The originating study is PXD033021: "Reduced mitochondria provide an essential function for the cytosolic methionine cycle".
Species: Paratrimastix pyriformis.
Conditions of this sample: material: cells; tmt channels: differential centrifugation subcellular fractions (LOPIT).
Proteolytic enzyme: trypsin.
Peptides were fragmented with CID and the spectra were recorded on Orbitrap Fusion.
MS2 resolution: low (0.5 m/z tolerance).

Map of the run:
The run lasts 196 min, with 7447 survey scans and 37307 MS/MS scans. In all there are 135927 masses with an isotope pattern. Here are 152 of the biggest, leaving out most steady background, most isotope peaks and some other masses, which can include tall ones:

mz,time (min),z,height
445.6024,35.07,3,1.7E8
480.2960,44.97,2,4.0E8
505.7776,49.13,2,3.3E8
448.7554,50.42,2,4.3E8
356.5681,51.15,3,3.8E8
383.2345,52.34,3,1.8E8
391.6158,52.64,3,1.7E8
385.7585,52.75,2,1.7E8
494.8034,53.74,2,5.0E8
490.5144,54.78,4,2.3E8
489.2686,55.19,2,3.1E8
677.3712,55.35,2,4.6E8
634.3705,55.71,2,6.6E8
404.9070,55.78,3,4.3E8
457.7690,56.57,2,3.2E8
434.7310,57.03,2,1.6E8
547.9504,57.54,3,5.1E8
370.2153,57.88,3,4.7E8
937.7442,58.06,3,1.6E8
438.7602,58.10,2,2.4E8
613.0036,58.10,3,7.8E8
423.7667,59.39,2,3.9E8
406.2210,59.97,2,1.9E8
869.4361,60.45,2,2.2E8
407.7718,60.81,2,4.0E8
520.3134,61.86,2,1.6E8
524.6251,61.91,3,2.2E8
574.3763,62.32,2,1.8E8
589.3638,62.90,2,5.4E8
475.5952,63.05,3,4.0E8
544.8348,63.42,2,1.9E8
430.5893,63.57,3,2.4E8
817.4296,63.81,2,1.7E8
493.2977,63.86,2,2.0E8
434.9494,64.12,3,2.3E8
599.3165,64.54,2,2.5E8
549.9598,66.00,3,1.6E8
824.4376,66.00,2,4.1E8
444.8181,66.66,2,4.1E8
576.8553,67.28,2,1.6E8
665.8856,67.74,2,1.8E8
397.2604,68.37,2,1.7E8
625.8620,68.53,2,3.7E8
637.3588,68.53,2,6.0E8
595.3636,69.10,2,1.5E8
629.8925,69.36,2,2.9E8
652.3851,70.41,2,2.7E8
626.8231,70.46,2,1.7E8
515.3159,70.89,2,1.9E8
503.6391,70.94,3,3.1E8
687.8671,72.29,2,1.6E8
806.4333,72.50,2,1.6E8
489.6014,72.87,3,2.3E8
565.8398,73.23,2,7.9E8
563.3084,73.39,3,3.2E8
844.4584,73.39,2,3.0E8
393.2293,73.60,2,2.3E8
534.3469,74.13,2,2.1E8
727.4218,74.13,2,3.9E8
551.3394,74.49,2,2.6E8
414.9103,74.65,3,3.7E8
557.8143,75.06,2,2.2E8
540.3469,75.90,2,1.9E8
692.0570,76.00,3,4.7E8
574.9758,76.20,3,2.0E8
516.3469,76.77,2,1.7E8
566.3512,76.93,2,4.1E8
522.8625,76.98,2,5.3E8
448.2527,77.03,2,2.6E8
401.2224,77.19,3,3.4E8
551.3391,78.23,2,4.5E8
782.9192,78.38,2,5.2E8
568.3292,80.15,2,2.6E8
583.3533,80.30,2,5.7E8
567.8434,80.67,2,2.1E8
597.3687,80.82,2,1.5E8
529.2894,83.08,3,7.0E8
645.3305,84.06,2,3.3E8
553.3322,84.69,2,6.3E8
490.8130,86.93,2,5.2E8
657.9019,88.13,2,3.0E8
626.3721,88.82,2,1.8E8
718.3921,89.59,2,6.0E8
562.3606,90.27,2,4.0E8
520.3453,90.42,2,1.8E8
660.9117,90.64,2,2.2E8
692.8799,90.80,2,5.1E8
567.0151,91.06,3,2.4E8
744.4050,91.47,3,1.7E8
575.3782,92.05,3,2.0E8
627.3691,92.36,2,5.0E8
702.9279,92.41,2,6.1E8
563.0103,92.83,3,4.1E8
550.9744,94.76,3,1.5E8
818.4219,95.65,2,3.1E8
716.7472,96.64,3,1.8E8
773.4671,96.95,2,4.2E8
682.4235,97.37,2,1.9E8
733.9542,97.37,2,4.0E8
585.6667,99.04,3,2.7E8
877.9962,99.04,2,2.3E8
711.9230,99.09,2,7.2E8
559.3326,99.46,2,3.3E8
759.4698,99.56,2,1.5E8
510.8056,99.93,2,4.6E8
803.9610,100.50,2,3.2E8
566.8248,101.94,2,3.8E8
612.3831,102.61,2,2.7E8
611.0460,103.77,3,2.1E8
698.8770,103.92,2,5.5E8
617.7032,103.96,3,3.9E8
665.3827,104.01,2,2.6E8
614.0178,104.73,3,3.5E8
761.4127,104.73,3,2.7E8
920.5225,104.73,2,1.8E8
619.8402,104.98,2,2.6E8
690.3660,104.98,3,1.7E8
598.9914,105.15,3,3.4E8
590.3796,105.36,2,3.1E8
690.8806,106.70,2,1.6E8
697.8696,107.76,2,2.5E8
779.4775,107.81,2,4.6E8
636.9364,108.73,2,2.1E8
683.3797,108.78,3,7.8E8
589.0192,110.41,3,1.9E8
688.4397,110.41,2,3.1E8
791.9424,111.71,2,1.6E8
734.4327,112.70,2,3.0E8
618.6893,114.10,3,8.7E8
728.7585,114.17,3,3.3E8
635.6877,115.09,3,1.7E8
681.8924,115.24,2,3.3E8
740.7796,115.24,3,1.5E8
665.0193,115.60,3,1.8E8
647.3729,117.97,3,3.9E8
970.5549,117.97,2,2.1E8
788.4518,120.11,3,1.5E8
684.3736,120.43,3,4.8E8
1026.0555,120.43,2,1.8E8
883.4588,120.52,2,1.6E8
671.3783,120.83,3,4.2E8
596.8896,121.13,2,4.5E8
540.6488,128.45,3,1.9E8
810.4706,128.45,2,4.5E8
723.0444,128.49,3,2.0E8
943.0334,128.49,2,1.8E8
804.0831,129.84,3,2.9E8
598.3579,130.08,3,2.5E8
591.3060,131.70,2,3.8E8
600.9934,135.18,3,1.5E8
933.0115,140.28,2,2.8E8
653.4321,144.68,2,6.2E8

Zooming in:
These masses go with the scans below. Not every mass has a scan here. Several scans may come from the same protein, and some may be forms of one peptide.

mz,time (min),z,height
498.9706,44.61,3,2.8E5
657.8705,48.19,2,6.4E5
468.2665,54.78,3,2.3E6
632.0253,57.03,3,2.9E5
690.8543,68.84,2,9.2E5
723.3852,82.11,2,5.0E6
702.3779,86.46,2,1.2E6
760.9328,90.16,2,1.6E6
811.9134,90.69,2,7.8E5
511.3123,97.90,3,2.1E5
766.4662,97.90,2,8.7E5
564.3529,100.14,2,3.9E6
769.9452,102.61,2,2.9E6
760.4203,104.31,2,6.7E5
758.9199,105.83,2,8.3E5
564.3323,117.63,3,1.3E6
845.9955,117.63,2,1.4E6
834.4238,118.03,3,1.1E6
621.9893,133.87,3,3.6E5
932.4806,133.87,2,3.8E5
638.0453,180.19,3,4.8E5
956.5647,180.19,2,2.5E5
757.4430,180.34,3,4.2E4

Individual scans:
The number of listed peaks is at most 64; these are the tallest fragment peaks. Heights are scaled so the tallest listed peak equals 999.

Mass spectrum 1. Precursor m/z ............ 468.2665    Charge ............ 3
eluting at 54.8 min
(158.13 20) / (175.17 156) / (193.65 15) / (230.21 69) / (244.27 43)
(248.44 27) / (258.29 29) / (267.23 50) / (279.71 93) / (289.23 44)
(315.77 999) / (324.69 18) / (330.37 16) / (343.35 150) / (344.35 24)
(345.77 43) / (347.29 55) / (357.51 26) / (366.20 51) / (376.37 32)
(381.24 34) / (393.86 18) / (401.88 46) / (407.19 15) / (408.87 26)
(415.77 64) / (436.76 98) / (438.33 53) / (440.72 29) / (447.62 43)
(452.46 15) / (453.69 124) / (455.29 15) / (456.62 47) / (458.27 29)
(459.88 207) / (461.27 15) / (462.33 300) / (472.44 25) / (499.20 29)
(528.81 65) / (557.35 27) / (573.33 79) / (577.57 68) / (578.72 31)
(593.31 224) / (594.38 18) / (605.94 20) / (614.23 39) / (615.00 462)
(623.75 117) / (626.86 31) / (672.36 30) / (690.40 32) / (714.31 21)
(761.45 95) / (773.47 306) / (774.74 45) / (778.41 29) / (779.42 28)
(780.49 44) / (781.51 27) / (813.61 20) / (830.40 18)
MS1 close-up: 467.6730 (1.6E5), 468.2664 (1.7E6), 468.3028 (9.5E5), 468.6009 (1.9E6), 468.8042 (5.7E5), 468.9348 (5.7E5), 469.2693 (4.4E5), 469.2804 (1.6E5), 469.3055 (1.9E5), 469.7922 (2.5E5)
Suggested sequence: (+229.16)-REDTVIIGDR
Posterior probability: 99%
Could also be: -
Ion assignments: {"158.13": "y(1)-NH3", "175.17": "y(1)", "315.77": "b(3) 2+", "347.29": "y(3)", "415.77": "b(5) 2+", "462.33": "parent-H2O 3+", "472.44": "b(6) 2+", "528.81": "b(7) 2+", "557.35": "b(8) 2+", "573.33": "y(5)", "615.00": "b(9) 2+", "672.36": "y(6)", "773.47": "y(7)"}

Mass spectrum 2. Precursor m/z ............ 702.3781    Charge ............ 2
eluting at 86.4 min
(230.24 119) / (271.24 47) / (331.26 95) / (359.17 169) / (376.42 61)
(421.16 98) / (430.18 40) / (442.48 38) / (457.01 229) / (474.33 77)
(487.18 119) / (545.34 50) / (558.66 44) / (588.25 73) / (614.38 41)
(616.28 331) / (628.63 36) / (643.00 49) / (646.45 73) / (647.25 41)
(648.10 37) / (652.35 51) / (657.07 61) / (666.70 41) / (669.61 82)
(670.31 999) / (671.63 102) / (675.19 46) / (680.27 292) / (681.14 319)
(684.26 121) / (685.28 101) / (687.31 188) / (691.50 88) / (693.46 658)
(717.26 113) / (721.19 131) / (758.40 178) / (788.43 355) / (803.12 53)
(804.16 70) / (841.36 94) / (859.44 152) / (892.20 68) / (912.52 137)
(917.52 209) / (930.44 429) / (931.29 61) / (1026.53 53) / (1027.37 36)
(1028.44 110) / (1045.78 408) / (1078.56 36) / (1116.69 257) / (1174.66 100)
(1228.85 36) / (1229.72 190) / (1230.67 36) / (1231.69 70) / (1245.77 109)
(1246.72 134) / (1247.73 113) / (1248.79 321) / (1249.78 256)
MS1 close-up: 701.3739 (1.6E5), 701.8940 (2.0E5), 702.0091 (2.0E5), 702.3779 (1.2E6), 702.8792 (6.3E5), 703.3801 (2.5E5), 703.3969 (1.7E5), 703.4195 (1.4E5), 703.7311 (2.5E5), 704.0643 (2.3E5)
Suggested sequence: (+229.16)-EQEAATAWLR
Posterior probability: 99%
Could also be: -
Ion assignments: {"271.24": "y(2)-NH3", "331.26": "a(1)", "359.17": "b(1)", "474.33": "y(3)", "487.18": "b(2)", "545.34": "y(4)", "588.25": "a(3)", "616.28": "b(3)", "646.45": "y(5)", "670.31": "b(4)-NH3", "687.31": "b(4)", "693.46": "parent-H2O 2+", "717.26": "y(6)", "758.40": "b(5)", "788.43": "y(7)", "841.36": "b(6)-H2O", "859.44": "b(6)", "912.52": "b(7)-H2O", "917.52": "y(8)", "930.44": "b(7)", "931.29": "b(7) isotope", "1028.44": "y(9)-NH3", "1045.78": "y(9)", "1116.69": "b(8)", "1229.72": "b(9)", "1230.67": "b(9) isotope"}

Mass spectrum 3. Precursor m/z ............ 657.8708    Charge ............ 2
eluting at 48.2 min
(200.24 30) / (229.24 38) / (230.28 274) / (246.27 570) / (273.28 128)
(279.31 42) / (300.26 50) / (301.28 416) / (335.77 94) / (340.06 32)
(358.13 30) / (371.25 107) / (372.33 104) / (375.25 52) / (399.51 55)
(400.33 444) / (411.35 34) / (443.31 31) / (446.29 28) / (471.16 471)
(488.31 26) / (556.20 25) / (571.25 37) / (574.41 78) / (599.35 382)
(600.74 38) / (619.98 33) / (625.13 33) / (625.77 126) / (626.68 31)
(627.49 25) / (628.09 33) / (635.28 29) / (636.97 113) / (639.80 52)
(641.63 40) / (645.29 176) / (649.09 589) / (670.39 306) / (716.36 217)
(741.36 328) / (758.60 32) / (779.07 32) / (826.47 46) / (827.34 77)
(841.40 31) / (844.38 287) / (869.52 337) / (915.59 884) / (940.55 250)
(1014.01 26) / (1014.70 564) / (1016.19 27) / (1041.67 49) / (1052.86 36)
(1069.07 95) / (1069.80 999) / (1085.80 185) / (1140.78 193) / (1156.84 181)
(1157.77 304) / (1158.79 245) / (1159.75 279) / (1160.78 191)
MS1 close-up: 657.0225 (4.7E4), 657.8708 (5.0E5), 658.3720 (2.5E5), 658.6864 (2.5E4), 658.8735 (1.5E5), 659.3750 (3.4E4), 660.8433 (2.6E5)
Suggested sequence: (+229.16)-AVAQAAQAEAR
Posterior probability: 99%
Could also be: -
Ion assignments: {"229.24": "y(2)-NH3", "246.27": "y(2)", "273.28": "a(1)", "301.28": "b(1)", "358.13": "y(3)-NH3", "375.25": "y(3)", "400.33": "b(2)", "443.31": "a(3)", "446.29": "y(4)", "471.16": "b(3)", "556.20": "y(5)-H2O", "571.25": "a(4)", "574.41": "y(5)", "599.35": "b(4)", "645.29": "y(6)", "649.09": "parent-H2O 2+", "670.39": "b(5)", "716.36": "y(7)", "741.36": "b(6)", "826.47": "y(8)-H2O", "827.34": "y(8)-NH3", "844.38": "y(8)", "869.52": "b(7)", "915.59": "y(9)", "940.55": "b(8)", "1014.70": "y(10)", "1041.67": "a(9)", "1069.80": "b(9)", "1140.78": "b(10)"}

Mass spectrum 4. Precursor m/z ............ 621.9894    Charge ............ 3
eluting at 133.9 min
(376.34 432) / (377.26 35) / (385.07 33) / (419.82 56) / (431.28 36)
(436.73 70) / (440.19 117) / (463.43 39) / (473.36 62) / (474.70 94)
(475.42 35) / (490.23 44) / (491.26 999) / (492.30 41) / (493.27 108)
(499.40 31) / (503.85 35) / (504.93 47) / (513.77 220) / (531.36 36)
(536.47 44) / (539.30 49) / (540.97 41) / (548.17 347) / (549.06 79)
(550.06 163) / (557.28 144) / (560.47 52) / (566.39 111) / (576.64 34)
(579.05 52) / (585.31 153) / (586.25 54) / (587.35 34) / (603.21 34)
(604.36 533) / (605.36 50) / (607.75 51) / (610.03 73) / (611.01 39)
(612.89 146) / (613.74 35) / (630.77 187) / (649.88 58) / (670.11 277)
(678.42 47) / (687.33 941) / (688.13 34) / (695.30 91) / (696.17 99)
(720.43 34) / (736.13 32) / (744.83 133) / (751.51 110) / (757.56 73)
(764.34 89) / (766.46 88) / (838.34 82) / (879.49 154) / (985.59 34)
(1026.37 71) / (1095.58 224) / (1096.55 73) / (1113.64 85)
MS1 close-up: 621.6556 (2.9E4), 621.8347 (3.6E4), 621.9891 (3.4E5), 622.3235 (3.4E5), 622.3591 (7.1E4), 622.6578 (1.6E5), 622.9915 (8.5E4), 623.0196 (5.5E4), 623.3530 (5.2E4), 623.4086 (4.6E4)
Suggested sequence: (+229.16)-SDFGQDFSFLDK(+229.16)
Posterior probability: 99%
Could also be: -
Ion assignments: {"376.34": "y(1)", "377.26": "y(1) isotope", "440.19": "b(6) 2+", "473.36": "y(2)-H2O", "491.26": "y(2)", "492.30": "y(2) isotope", "493.27": "y(6) 2+", "513.77": "b(7) 2+", "548.17": "b(8)-H2O 2+", "557.28": "b(8) 2+", "604.36": "y(3)", "605.36": "y(3) isotope", "630.77": "b(9) 2+", "687.33": "b(10) 2+", "744.83": "b(11) 2+", "751.51": "y(4)", "764.34": "b(5)", "838.34": "y(5)", "879.49": "b(6)", "985.59": "y(6)", "1095.58": "b(8)-H2O", "1113.64": "b(8)"}

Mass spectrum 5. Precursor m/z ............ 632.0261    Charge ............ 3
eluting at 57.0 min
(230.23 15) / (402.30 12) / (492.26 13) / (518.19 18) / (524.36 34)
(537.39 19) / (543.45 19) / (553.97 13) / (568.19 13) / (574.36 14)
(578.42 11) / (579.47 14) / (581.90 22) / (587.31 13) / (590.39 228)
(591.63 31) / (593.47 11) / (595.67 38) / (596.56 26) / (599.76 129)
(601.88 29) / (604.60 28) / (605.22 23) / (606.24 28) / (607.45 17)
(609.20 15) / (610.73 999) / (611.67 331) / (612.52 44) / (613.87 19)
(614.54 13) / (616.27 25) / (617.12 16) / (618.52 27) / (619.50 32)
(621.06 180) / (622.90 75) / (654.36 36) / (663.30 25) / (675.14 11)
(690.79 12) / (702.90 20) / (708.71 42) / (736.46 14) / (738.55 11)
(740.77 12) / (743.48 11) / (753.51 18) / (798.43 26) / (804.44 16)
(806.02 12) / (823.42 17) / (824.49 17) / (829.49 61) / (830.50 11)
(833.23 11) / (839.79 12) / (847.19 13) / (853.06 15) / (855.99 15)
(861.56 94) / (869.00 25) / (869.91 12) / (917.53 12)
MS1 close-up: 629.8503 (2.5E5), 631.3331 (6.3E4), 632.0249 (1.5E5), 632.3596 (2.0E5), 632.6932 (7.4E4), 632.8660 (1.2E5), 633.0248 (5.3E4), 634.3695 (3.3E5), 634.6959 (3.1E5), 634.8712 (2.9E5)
Suggested sequence: unidentified

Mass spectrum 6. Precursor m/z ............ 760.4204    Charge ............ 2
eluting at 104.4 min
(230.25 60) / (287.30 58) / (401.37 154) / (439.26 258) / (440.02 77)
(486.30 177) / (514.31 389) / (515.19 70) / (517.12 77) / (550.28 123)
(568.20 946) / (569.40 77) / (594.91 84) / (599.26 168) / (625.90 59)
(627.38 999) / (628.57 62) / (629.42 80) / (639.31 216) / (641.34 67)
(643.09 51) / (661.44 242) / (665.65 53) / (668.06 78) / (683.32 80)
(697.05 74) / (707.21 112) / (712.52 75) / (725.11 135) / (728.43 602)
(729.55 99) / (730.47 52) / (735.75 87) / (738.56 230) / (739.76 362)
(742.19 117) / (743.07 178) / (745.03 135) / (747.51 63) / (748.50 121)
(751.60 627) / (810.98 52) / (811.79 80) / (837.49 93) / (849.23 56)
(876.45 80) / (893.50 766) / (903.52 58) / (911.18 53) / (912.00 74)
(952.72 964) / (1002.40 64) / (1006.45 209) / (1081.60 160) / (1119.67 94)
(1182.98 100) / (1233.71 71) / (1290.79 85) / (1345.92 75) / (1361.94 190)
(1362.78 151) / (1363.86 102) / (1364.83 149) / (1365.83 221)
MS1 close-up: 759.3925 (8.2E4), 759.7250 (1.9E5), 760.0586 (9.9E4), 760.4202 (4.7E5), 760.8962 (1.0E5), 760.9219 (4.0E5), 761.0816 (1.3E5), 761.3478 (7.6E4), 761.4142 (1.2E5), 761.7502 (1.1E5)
Suggested sequence: (+229.16)-GNLLPLDETYR
Posterior probability: 99%
Could also be: -
Ion assignments: {"287.30": "b(1)", "401.37": "b(2)", "439.26": "y(3)", "486.30": "a(3)", "514.31": "b(3)", "515.19": "b(3) isotope", "550.28": "y(4)-H2O", "568.20": "y(4)", "569.40": "y(4) isotope", "599.26": "a(4)", "627.38": "b(4)", "628.57": "b(4) isotope", "683.32": "y(5)", "751.60": "parent-H2O 2+", "837.49": "b(6)", "876.45": "y(7)-NH3", "893.50": "y(7)", "952.72": "b(7)", "1006.45": "y(8)", "1081.60": "b(8)", "1119.67": "y(9)", "1233.71": "y(10)", "1345.92": "b(10)"}

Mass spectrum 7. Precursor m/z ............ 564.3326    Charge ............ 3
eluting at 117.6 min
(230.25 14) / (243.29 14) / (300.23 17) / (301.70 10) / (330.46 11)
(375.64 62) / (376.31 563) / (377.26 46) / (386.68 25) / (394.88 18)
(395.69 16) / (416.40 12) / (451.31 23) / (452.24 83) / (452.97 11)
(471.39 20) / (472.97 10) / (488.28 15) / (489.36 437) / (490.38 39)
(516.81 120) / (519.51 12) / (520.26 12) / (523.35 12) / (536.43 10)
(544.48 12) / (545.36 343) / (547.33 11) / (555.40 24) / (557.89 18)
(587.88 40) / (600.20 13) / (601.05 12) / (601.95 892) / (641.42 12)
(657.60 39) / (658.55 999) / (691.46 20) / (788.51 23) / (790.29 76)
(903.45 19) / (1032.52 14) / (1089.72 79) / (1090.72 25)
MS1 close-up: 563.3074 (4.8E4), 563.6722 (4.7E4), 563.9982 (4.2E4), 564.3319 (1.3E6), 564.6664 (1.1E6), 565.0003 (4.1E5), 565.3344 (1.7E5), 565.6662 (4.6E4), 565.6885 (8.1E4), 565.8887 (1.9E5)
Suggested sequence: (+229.16)-EC(+57.02)ATVIEGILK(+229.16)
Posterior probability: 99%
Could also be: -
Ion assignments: {"376.31": "y(1)", "377.26": "y(1) isotope", "451.31": "y(6) 2+", "452.24": "b(6) 2+", "471.39": "y(2)-H2O", "489.36": "y(2)", "490.38": "y(2) isotope", "516.81": "b(7) 2+", "545.36": "b(8) 2+", "601.95": "b(9) 2+", "658.55": "b(10) 2+", "691.46": "b(4)", "788.51": "y(5)", "790.29": "b(5)", "1089.72": "b(8)", "1090.72": "b(8) isotope"}

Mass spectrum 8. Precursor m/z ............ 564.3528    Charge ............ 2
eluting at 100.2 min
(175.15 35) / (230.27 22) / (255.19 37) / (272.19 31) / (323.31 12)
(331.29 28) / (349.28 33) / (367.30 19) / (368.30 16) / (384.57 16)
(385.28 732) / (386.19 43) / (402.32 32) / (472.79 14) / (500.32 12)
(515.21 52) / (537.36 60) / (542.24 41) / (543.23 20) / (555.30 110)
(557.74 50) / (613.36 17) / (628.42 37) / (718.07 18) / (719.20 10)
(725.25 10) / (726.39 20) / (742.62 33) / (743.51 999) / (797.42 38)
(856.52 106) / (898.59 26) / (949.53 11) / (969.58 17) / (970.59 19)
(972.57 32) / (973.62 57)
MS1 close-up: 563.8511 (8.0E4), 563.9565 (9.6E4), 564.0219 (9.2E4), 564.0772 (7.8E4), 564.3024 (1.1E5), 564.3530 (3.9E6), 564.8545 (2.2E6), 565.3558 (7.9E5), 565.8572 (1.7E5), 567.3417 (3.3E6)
Suggested sequence: (+229.16)-TALLDLPR
Posterior probability: 99%
Could also be: -
Ion assignments: {"175.15": "y(1)", "255.19": "y(2)-NH3", "272.19": "y(2)", "331.29": "b(1)", "367.30": "y(3)-H2O", "385.28": "y(3)", "386.19": "y(3) isotope", "402.32": "b(2)", "515.21": "b(3)", "555.30": "parent-H2O 2+", "628.42": "b(4)", "726.39": "y(6)", "743.51": "b(5)", "797.42": "y(7)", "856.52": "b(6)"}

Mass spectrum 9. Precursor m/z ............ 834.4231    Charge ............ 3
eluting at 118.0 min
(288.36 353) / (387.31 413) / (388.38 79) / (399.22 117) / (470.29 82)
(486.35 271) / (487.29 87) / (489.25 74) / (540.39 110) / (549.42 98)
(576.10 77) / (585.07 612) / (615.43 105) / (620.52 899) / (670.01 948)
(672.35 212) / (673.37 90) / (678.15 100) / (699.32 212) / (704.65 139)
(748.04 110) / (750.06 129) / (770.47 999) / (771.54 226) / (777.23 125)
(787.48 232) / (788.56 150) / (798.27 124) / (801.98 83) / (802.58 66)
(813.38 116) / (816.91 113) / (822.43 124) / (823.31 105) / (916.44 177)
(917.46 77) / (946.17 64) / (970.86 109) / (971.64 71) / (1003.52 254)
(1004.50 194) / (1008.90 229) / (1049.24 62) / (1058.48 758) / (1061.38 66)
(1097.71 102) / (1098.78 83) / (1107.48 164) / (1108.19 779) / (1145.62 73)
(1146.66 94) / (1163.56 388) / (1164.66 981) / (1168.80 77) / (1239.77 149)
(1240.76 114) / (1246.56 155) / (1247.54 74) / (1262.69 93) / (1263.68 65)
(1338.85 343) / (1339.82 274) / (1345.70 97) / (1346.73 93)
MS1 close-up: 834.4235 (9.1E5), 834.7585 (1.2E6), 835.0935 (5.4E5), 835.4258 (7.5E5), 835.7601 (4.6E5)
Suggested sequence: (+229.16)-VC(+57.02)PLAPTEAAVC(+57.02)SEDGEVVLR
Posterior probability: 99%
Could also be: -
Ion assignments: {"288.36": "y(2)", "387.31": "y(3)", "388.38": "y(3) isotope", "486.35": "y(4)", "487.29": "y(4) isotope", "489.25": "b(2)", "585.07": "b(9) 2+", "615.43": "y(5)", "620.52": "b(10) 2+", "670.01": "b(11) 2+", "672.35": "y(6)", "673.37": "y(6) isotope", "699.32": "b(4)", "750.06": "b(12) 2+", "770.47": "b(5)", "771.54": "b(5) isotope", "787.48": "y(7)", "788.56": "y(7) isotope", "916.44": "y(8)", "917.46": "y(8) isotope", "1003.52": "y(9)", "1004.50": "y(9) isotope", "1049.24": "b(18)-H2O 2+", "1058.48": "b(18) 2+", "1097.71": "b(8)", "1098.78": "b(8) isotope", "1107.48": "b(19) 2+", "1145.62": "y(10)-H2O", "1163.56": "y(10)", "1168.80": "b(9)", "1239.77": "b(10)", "1240.76": "b(10) isotope", "1262.69": "y(11)", "1263.68": "y(11) isotope", "1338.85": "b(11)", "1339.82": "b(11) isotope"}

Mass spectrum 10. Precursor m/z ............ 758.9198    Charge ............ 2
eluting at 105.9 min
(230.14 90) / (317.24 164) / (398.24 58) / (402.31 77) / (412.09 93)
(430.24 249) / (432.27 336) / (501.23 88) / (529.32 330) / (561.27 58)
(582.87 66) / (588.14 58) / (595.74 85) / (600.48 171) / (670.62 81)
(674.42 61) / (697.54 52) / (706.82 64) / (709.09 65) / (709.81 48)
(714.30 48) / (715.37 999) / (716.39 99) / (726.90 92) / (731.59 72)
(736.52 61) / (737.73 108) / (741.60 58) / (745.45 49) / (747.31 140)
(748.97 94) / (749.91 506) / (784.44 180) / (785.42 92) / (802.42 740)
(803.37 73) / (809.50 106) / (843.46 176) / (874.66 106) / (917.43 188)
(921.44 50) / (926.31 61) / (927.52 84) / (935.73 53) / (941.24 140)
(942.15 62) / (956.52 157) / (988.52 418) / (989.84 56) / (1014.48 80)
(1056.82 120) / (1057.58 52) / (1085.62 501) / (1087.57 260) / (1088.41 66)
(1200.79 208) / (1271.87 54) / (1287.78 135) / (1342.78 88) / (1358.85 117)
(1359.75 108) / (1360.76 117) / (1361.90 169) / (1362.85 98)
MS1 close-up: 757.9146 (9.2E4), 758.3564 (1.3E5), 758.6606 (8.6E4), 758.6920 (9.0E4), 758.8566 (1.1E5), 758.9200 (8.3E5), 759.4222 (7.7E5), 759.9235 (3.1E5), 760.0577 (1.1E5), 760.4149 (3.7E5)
Suggested sequence: (+229.16)-SLVADQIEWAR
Posterior probability: 99%
Could also be: -
Ion assignments: {"317.24": "b(1)", "402.31": "a(2)", "430.24": "b(2)", "432.27": "y(3)", "501.23": "a(3)", "529.32": "b(3)", "561.27": "y(4)", "600.48": "b(4)", "674.42": "y(5)", "697.54": "b(5)-H2O", "715.37": "b(5)", "716.39": "b(5) isotope", "749.91": "parent-H2O 2+", "784.44": "y(6)-H2O", "802.42": "y(6)", "803.37": "y(6) isotope", "843.46": "b(6)", "917.43": "y(7)", "956.52": "b(7)", "988.52": "y(8)", "1085.62": "b(8)", "1087.57": "y(9)", "1088.41": "y(9) isotope", "1200.79": "y(10)", "1271.87": "b(9)", "1342.78": "b(10)"}

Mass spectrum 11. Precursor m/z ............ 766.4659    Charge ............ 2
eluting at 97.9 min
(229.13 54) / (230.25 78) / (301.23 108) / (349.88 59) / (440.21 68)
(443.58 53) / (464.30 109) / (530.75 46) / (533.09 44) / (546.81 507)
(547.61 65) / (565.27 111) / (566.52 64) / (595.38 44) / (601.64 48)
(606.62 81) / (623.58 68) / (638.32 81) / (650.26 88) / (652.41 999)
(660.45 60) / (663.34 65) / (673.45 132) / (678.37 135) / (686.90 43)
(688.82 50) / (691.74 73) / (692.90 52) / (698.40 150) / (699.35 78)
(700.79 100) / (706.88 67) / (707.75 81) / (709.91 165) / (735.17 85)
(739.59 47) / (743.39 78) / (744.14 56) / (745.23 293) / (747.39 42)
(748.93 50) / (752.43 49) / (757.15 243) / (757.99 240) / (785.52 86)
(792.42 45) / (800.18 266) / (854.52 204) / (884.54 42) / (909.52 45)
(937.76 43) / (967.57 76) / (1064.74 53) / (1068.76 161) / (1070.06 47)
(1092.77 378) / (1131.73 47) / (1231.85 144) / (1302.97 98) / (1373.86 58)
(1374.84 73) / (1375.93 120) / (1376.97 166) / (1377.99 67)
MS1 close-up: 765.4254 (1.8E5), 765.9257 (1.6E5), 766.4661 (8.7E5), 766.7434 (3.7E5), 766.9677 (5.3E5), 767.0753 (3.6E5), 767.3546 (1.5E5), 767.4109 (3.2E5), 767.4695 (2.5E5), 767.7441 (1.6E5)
Suggested sequence: (+229.16)-AYTLGK(+229.16)PNPL
Posterior probability: 99%
Could also be: -
Ion assignments: {"229.13": "y(2)", "301.23": "b(1)", "440.21": "y(4)", "464.30": "b(2)", "546.81": "b(6) 2+", "565.27": "b(3)", "650.26": "a(4)", "652.41": "b(8) 2+", "660.45": "b(4)-H2O", "678.37": "b(4)", "854.52": "y(6)", "967.57": "y(7)", "1064.74": "a(6)", "1068.76": "y(8)", "1092.77": "b(6)", "1231.85": "y(9)"}

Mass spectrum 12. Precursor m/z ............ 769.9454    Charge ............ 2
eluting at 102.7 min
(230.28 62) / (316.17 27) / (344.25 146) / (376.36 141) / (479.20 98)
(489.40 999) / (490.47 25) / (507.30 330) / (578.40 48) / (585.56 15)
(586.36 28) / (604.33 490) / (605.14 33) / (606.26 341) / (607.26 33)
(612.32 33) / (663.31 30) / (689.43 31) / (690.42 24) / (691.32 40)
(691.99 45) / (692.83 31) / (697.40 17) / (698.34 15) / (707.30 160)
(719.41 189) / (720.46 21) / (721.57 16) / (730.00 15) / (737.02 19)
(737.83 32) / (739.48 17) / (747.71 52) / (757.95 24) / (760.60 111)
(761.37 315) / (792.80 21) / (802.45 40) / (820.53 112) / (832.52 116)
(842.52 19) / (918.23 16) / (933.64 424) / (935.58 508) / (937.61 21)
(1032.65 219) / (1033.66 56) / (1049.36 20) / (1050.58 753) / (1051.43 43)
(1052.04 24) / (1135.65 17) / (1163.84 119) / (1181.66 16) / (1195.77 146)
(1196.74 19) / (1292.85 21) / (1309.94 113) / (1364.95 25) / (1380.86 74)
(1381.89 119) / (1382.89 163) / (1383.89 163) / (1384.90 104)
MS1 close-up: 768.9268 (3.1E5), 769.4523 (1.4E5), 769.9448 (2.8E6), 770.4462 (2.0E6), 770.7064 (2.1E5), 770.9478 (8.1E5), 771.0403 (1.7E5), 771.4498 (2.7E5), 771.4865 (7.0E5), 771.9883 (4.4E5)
Suggested sequence: (+229.16)-NYVTIDDLK(+229.16)
Posterior probability: 99%
Could also be: -
Ion assignments: {"316.17": "a(1)", "344.25": "b(1)", "376.36": "y(1)", "479.20": "a(2)", "489.40": "y(2)", "490.47": "y(2) isotope", "507.30": "b(2)", "578.40": "a(3)", "586.36": "y(3)-H2O", "604.33": "y(3)", "605.14": "y(3) isotope", "606.26": "b(3)", "607.26": "b(3) isotope", "689.43": "b(4)-H2O", "707.30": "b(4)", "719.41": "y(4)", "720.46": "y(4) isotope", "761.37": "parent-H2O 2+", "802.45": "b(5)-H2O", "820.53": "b(5)", "832.52": "y(5)", "933.64": "y(6)", "935.58": "b(6)", "1032.65": "y(7)", "1050.58": "b(7)", "1051.43": "b(7) isotope", "1163.84": "b(8)", "1195.77": "y(8)", "1196.74": "y(8) isotope"}

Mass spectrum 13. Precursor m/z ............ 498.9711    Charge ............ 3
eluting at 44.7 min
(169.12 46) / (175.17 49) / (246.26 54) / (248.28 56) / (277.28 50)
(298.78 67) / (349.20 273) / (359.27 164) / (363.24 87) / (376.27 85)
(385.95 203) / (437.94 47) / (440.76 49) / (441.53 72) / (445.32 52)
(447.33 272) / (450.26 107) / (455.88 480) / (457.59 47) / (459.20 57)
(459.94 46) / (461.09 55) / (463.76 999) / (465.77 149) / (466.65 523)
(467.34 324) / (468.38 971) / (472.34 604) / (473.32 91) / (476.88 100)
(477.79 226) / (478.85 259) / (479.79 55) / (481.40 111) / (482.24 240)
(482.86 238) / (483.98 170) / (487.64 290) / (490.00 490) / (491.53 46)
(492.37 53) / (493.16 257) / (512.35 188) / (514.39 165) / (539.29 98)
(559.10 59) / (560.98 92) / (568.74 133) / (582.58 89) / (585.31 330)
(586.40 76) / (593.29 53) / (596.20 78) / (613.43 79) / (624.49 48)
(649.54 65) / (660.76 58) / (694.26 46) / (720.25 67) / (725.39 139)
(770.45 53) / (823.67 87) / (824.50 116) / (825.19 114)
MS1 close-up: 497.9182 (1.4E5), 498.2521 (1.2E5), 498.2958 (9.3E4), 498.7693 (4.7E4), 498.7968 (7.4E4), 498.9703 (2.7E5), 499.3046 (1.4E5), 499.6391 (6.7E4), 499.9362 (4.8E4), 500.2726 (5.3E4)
Suggested sequence: none found

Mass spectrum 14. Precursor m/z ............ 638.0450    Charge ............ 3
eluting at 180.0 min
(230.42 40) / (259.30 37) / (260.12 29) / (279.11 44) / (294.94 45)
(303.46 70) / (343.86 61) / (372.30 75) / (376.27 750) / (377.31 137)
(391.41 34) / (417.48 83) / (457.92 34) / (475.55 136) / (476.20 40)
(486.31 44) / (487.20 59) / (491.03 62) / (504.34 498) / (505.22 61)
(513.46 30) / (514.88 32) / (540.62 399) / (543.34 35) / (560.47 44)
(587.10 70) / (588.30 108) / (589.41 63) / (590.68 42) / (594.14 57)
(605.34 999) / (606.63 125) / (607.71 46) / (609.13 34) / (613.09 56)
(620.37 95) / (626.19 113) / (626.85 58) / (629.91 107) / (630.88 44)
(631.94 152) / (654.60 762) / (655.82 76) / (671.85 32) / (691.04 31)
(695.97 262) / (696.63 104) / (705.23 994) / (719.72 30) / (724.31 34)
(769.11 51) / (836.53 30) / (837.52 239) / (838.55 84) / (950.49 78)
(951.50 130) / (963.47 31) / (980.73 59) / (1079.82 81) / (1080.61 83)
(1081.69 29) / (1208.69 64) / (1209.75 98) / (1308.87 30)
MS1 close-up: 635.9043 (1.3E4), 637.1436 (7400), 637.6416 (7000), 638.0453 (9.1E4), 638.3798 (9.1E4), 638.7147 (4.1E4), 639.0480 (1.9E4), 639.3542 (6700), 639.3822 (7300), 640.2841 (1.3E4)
Suggested sequence: (+229.16)-LFFSILEEVTQK(+229.16)
Posterior probability: 99%
Could also be: -
Ion assignments: {"376.27": "y(1)", "377.31": "y(1) isotope", "417.48": "y(5) 2+", "475.55": "b(6) 2+", "486.31": "y(2)-H2O", "504.34": "y(2)", "505.22": "y(2) isotope", "540.62": "b(7) 2+", "588.30": "y(3)-NH3", "605.34": "y(3)", "620.37": "b(3)-NH3", "654.60": "b(9) 2+", "695.97": "b(10)-H2O 2+", "705.23": "b(10) 2+", "724.31": "b(4)", "769.11": "b(11) 2+", "837.52": "b(5)", "838.55": "b(5) isotope", "950.49": "b(6)", "1079.82": "b(7)", "1208.69": "b(8)"}

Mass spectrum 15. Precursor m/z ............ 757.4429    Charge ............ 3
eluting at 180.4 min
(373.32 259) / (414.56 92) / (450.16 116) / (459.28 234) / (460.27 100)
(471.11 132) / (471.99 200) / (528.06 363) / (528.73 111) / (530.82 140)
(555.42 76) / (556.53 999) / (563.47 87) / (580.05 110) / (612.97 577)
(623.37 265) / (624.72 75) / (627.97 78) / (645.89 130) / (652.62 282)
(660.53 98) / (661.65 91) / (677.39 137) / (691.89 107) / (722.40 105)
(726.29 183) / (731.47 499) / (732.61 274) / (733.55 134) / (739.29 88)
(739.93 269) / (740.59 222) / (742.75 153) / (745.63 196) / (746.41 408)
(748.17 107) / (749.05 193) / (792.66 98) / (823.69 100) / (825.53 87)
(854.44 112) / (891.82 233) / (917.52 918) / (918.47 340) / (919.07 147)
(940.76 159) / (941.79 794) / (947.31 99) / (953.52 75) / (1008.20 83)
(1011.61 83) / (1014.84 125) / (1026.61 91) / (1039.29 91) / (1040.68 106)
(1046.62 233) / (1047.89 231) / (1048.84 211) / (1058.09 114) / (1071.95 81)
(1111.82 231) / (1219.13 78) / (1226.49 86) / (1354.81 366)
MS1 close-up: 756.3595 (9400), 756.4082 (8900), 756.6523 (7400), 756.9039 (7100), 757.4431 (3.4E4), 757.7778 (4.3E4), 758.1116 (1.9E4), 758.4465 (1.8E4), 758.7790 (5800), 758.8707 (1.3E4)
Suggested sequence: (+229.16)-FLGLAPLLGLEPQELQFR
Posterior probability: 99%
Could also be: -
Ion assignments: {"459.28": "y(7) 2+", "528.06": "b(8) 2+", "556.53": "b(9) 2+", "563.47": "y(4)", "612.97": "b(10) 2+", "660.53": "b(4)", "726.29": "b(12) 2+", "731.47": "b(5)", "732.61": "b(5) isotope", "917.52": "y(7)", "918.47": "y(7) isotope", "941.79": "b(7)", "1046.62": "y(8)", "1111.82": "b(9)"}

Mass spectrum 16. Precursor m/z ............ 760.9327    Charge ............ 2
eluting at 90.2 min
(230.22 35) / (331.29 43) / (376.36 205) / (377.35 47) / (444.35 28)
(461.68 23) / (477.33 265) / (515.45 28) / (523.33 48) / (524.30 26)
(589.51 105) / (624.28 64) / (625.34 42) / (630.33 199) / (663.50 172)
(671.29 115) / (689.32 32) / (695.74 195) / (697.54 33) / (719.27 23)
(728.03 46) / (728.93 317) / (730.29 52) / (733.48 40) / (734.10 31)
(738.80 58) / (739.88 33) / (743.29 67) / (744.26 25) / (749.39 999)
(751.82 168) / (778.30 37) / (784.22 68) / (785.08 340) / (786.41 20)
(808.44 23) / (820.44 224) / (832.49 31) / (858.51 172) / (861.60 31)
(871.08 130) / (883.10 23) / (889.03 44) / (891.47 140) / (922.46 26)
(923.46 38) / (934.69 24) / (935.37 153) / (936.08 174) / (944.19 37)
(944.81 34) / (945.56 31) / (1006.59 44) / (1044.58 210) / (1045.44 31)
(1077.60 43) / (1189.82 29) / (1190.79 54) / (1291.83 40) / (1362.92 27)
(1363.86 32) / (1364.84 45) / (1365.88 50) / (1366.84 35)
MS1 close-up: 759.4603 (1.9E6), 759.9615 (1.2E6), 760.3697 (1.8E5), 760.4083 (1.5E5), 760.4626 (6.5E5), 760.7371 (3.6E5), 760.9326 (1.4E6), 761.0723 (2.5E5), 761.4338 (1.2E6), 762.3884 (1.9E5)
Suggested sequence: (+229.16)-TLADIDADTK(+229.16)
Posterior probability: 99%
Could also be: -
Ion assignments: {"331.29": "b(1)", "376.36": "y(1)", "377.35": "y(1) isotope", "444.35": "b(2)", "477.33": "y(2)", "515.45": "b(3)", "630.33": "b(4)", "663.50": "y(4)", "743.29": "b(5)", "744.26": "b(5) isotope", "751.82": "parent-H2O 2+", "858.51": "b(6)", "891.47": "y(6)", "1006.59": "y(7)", "1044.58": "b(8)", "1045.44": "b(8) isotope", "1077.60": "y(8)", "1190.79": "y(9)"}

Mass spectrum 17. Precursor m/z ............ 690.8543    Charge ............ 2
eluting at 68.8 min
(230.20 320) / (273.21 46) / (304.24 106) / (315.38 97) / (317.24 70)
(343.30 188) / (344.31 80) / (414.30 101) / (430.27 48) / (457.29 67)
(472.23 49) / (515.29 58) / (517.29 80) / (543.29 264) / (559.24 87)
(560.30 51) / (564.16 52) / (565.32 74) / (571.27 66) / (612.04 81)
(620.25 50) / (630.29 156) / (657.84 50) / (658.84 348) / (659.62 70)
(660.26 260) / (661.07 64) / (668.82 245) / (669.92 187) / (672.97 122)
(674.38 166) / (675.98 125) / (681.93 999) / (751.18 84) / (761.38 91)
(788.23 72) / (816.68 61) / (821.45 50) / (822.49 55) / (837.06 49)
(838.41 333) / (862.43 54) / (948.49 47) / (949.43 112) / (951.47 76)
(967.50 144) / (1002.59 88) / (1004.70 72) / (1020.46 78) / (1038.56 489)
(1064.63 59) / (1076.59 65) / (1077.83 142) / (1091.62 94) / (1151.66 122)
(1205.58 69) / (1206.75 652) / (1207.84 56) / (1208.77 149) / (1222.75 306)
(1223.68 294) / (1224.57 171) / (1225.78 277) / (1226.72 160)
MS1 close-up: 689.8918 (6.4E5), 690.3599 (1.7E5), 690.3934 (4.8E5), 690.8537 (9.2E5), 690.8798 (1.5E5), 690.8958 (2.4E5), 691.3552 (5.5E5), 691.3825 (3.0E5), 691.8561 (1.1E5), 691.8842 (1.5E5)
Suggested sequence: (+229.16)-IAESMTSAADR
Posterior probability: 99%
Could also be: -
Ion assignments: {"273.21": "y(2)-NH3", "315.38": "a(1)", "343.30": "b(1)", "414.30": "b(2)", "515.29": "a(3)", "543.29": "b(3)", "620.25": "y(6)", "630.29": "b(4)", "681.93": "parent-H2O 2+", "751.18": "y(7)", "761.38": "b(5)", "821.45": "y(8)-NH3", "838.41": "y(8)", "862.43": "b(6)", "949.43": "b(7)", "967.50": "y(9)", "1002.59": "b(8)-H2O", "1038.56": "y(10)", "1091.62": "b(9)", "1206.75": "b(10)", "1207.84": "b(10) isotope"}

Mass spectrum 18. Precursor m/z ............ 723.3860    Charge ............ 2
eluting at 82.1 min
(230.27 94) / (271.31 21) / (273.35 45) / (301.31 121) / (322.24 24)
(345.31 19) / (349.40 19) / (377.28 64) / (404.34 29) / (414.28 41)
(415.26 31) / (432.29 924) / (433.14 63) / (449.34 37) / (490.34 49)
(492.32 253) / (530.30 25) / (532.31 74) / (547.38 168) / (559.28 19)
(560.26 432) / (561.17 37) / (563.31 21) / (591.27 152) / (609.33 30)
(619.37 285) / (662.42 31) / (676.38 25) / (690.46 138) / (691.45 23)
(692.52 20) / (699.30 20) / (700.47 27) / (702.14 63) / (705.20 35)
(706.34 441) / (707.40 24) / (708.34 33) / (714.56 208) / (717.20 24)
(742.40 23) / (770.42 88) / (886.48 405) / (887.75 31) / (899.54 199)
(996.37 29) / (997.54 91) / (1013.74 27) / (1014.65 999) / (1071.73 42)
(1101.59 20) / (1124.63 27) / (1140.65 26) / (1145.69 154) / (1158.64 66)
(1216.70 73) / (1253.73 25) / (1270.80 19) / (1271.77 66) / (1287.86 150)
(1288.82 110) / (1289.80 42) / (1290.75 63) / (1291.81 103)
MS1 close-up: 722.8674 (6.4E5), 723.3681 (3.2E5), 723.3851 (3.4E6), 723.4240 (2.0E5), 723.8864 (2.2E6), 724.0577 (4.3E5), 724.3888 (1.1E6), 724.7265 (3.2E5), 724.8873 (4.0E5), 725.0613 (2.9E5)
Suggested sequence: (+229.16)-AMQPLEDGSLR
Posterior probability: 99%
Could also be: -
Ion assignments: {"271.31": "y(2)-NH3", "273.35": "a(1)", "301.31": "b(1)", "404.34": "a(2)", "432.29": "y(4) or b(2)", "530.30": "y(5)-NH3", "532.31": "a(3)", "547.38": "y(5)", "560.26": "b(3)", "561.17": "b(3) isotope", "676.38": "y(6)", "714.56": "parent-H2O 2+", "770.42": "b(5)", "886.48": "y(8)", "899.54": "b(6)", "997.54": "b(7)-NH3 or y(9)-NH3", "1014.65": "y(9)", "1071.73": "b(8)", "1140.65": "b(9)-H2O", "1145.69": "y(10)", "1158.64": "b(9)", "1253.73": "b(10)-H2O", "1271.77": "b(10)"}

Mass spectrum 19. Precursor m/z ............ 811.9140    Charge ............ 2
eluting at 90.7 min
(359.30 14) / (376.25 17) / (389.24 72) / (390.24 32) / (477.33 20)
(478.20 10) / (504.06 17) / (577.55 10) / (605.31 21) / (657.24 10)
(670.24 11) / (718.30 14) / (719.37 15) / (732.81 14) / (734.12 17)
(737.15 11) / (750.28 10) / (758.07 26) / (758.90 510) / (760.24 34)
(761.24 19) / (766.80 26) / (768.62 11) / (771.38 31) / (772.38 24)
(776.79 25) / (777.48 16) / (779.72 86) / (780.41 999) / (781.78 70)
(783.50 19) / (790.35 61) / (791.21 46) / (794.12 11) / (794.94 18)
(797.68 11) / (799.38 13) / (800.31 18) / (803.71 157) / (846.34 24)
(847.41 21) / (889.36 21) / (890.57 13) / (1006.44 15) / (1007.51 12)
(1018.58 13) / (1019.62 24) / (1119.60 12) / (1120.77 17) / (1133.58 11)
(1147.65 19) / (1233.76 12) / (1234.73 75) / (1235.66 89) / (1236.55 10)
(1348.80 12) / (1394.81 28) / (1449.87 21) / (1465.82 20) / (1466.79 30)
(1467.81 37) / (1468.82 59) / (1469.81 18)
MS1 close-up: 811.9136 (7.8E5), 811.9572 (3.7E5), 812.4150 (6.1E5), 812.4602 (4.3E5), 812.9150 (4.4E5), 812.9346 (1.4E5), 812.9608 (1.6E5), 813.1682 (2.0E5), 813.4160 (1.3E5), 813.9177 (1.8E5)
Suggested sequence: (+229.16)-C(+57.02)TNLQC(+57.02)LDLTR
Posterior probability: 99%
Could also be: -
Ion assignments: {"389.24": "y(3)", "605.31": "b(3)", "760.24": "y(6)-NH3", "761.24": "y(6)-NH3 isotope", "846.34": "b(5)", "1234.73": "b(8)"}

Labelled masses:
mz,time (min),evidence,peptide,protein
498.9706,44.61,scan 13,no label,-
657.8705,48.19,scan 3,(+229.16)-AVAQAAQAEAR,Dilute domain-containing protein (A0ABQ8UQE2)
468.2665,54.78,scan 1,(+229.16)-REDTVIIGDR,Dihydroxyacetone phosphatase (A0ABQ8UMI4)
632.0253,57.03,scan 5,no label,-
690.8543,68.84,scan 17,(+229.16)-IAESMTSAADR,Dynein intermediate chain 2 (A0ABQ8UPV8)
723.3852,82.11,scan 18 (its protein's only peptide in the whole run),(+229.16)-AMQPLEDGSLR,Phosphoenolpyruvate synthase (A0ABQ8UKY7) (rests on one peptide)
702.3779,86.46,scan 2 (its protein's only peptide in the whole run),(+229.16)-EQEAATAWLR,SWI/SNF chromatin-remodeling complex subunit snf22 (A0ABQ8UT29) (rests on one peptide)
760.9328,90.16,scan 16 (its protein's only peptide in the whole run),(+229.16)-TLADIDADTK(+229.16),START domain (A0ABQ8UHF5) (rests on one peptide)
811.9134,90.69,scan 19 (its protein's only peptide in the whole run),(+229.16)-C(+57.02)TNLQC(+57.02)LDLTR,Leucine Rich Repeat family protein (A0ABQ8UD39) (rests on one peptide)
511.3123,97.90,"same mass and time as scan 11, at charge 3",(+229.16)-AYTLGK(+229.16)PNPL,Dihydroxyacetone phosphatase (A0ABQ8UMI4)
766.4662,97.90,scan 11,(+229.16)-AYTLGK(+229.16)PNPL,Dihydroxyacetone phosphatase (A0ABQ8UMI4)
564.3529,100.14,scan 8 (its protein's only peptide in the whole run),(+229.16)-TALLDLPR,Uncharacterized protein (A0ABQ8UNJ8) (rests on one peptide)
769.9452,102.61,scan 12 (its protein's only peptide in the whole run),(+229.16)-NYVTIDDLK(+229.16),HNH domain-containing protein (A0ABQ8ULI5) (rests on one peptide)
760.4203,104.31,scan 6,(+229.16)-GNLLPLDETYR,Nuclear RNA export factor (A0ABQ8UQD8)
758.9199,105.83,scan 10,(+229.16)-SLVADQIEWAR,Dilute domain-containing protein (A0ABQ8UQE2)
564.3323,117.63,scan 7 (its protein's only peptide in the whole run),(+229.16)-EC(+57.02)ATVIEGILK(+229.16),Microtubule-associated protein 1A (A0ABQ8UN32) (rests on one peptide)
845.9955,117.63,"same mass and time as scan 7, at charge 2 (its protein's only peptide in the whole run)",(+229.16)-EC(+57.02)ATVIEGILK(+229.16),Microtubule-associated protein 1A (A0ABQ8UN32) (rests on one peptide)
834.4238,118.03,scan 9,(+229.16)-VC(+57.02)PLAPTEAAVC(+57.02)SEDGEVVLR,Dynein intermediate chain 2 (A0ABQ8UPV8)
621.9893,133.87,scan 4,(+229.16)-SDFGQDFSFLDK(+229.16),Dynein intermediate chain 2 (A0ABQ8UPV8)
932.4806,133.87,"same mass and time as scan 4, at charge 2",(+229.16)-SDFGQDFSFLDK(+229.16),Dynein intermediate chain 2 (A0ABQ8UPV8)
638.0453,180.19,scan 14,(+229.16)-LFFSILEEVTQK(+229.16),Nuclear RNA export factor (A0ABQ8UQD8)
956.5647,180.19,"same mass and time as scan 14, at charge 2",(+229.16)-LFFSILEEVTQK(+229.16),Nuclear RNA export factor (A0ABQ8UQD8)
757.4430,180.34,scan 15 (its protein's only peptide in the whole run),(+229.16)-FLGLAPLLGLEPQELQFR,Guanine nucleotide-binding protein subunit beta-like protein (A0ABQ8UJD1) (rests on one peptide)

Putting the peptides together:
- Scans 1 and 11: 2 peptides of Dihydroxyacetone phosphatase (PAPYR_3417, A0ABQ8UMI4). These scans cover residues 200-209 and 222-231 of its 295 residues.
- Scans 3 and 10: 2 peptides of Dilute domain-containing protein (PAPYR_2442, A0ABQ8UQE2). These scans cover residues 225-235 and 319-329 of its 1037 residues.
- Scans 4, 9 and 17: 3 peptides of Dynein intermediate chain 2 (PAPYR_2224, A0ABQ8UPV8). These scans cover residues 17-28, 405-425 and 607-617 of its 670 residues.
- Scans 6 and 14: 2 peptides of Nuclear RNA export factor (PAPYR_4148, A0ABQ8UQD8). These scans cover residues 424-435 and 494-504 of its 838 residues.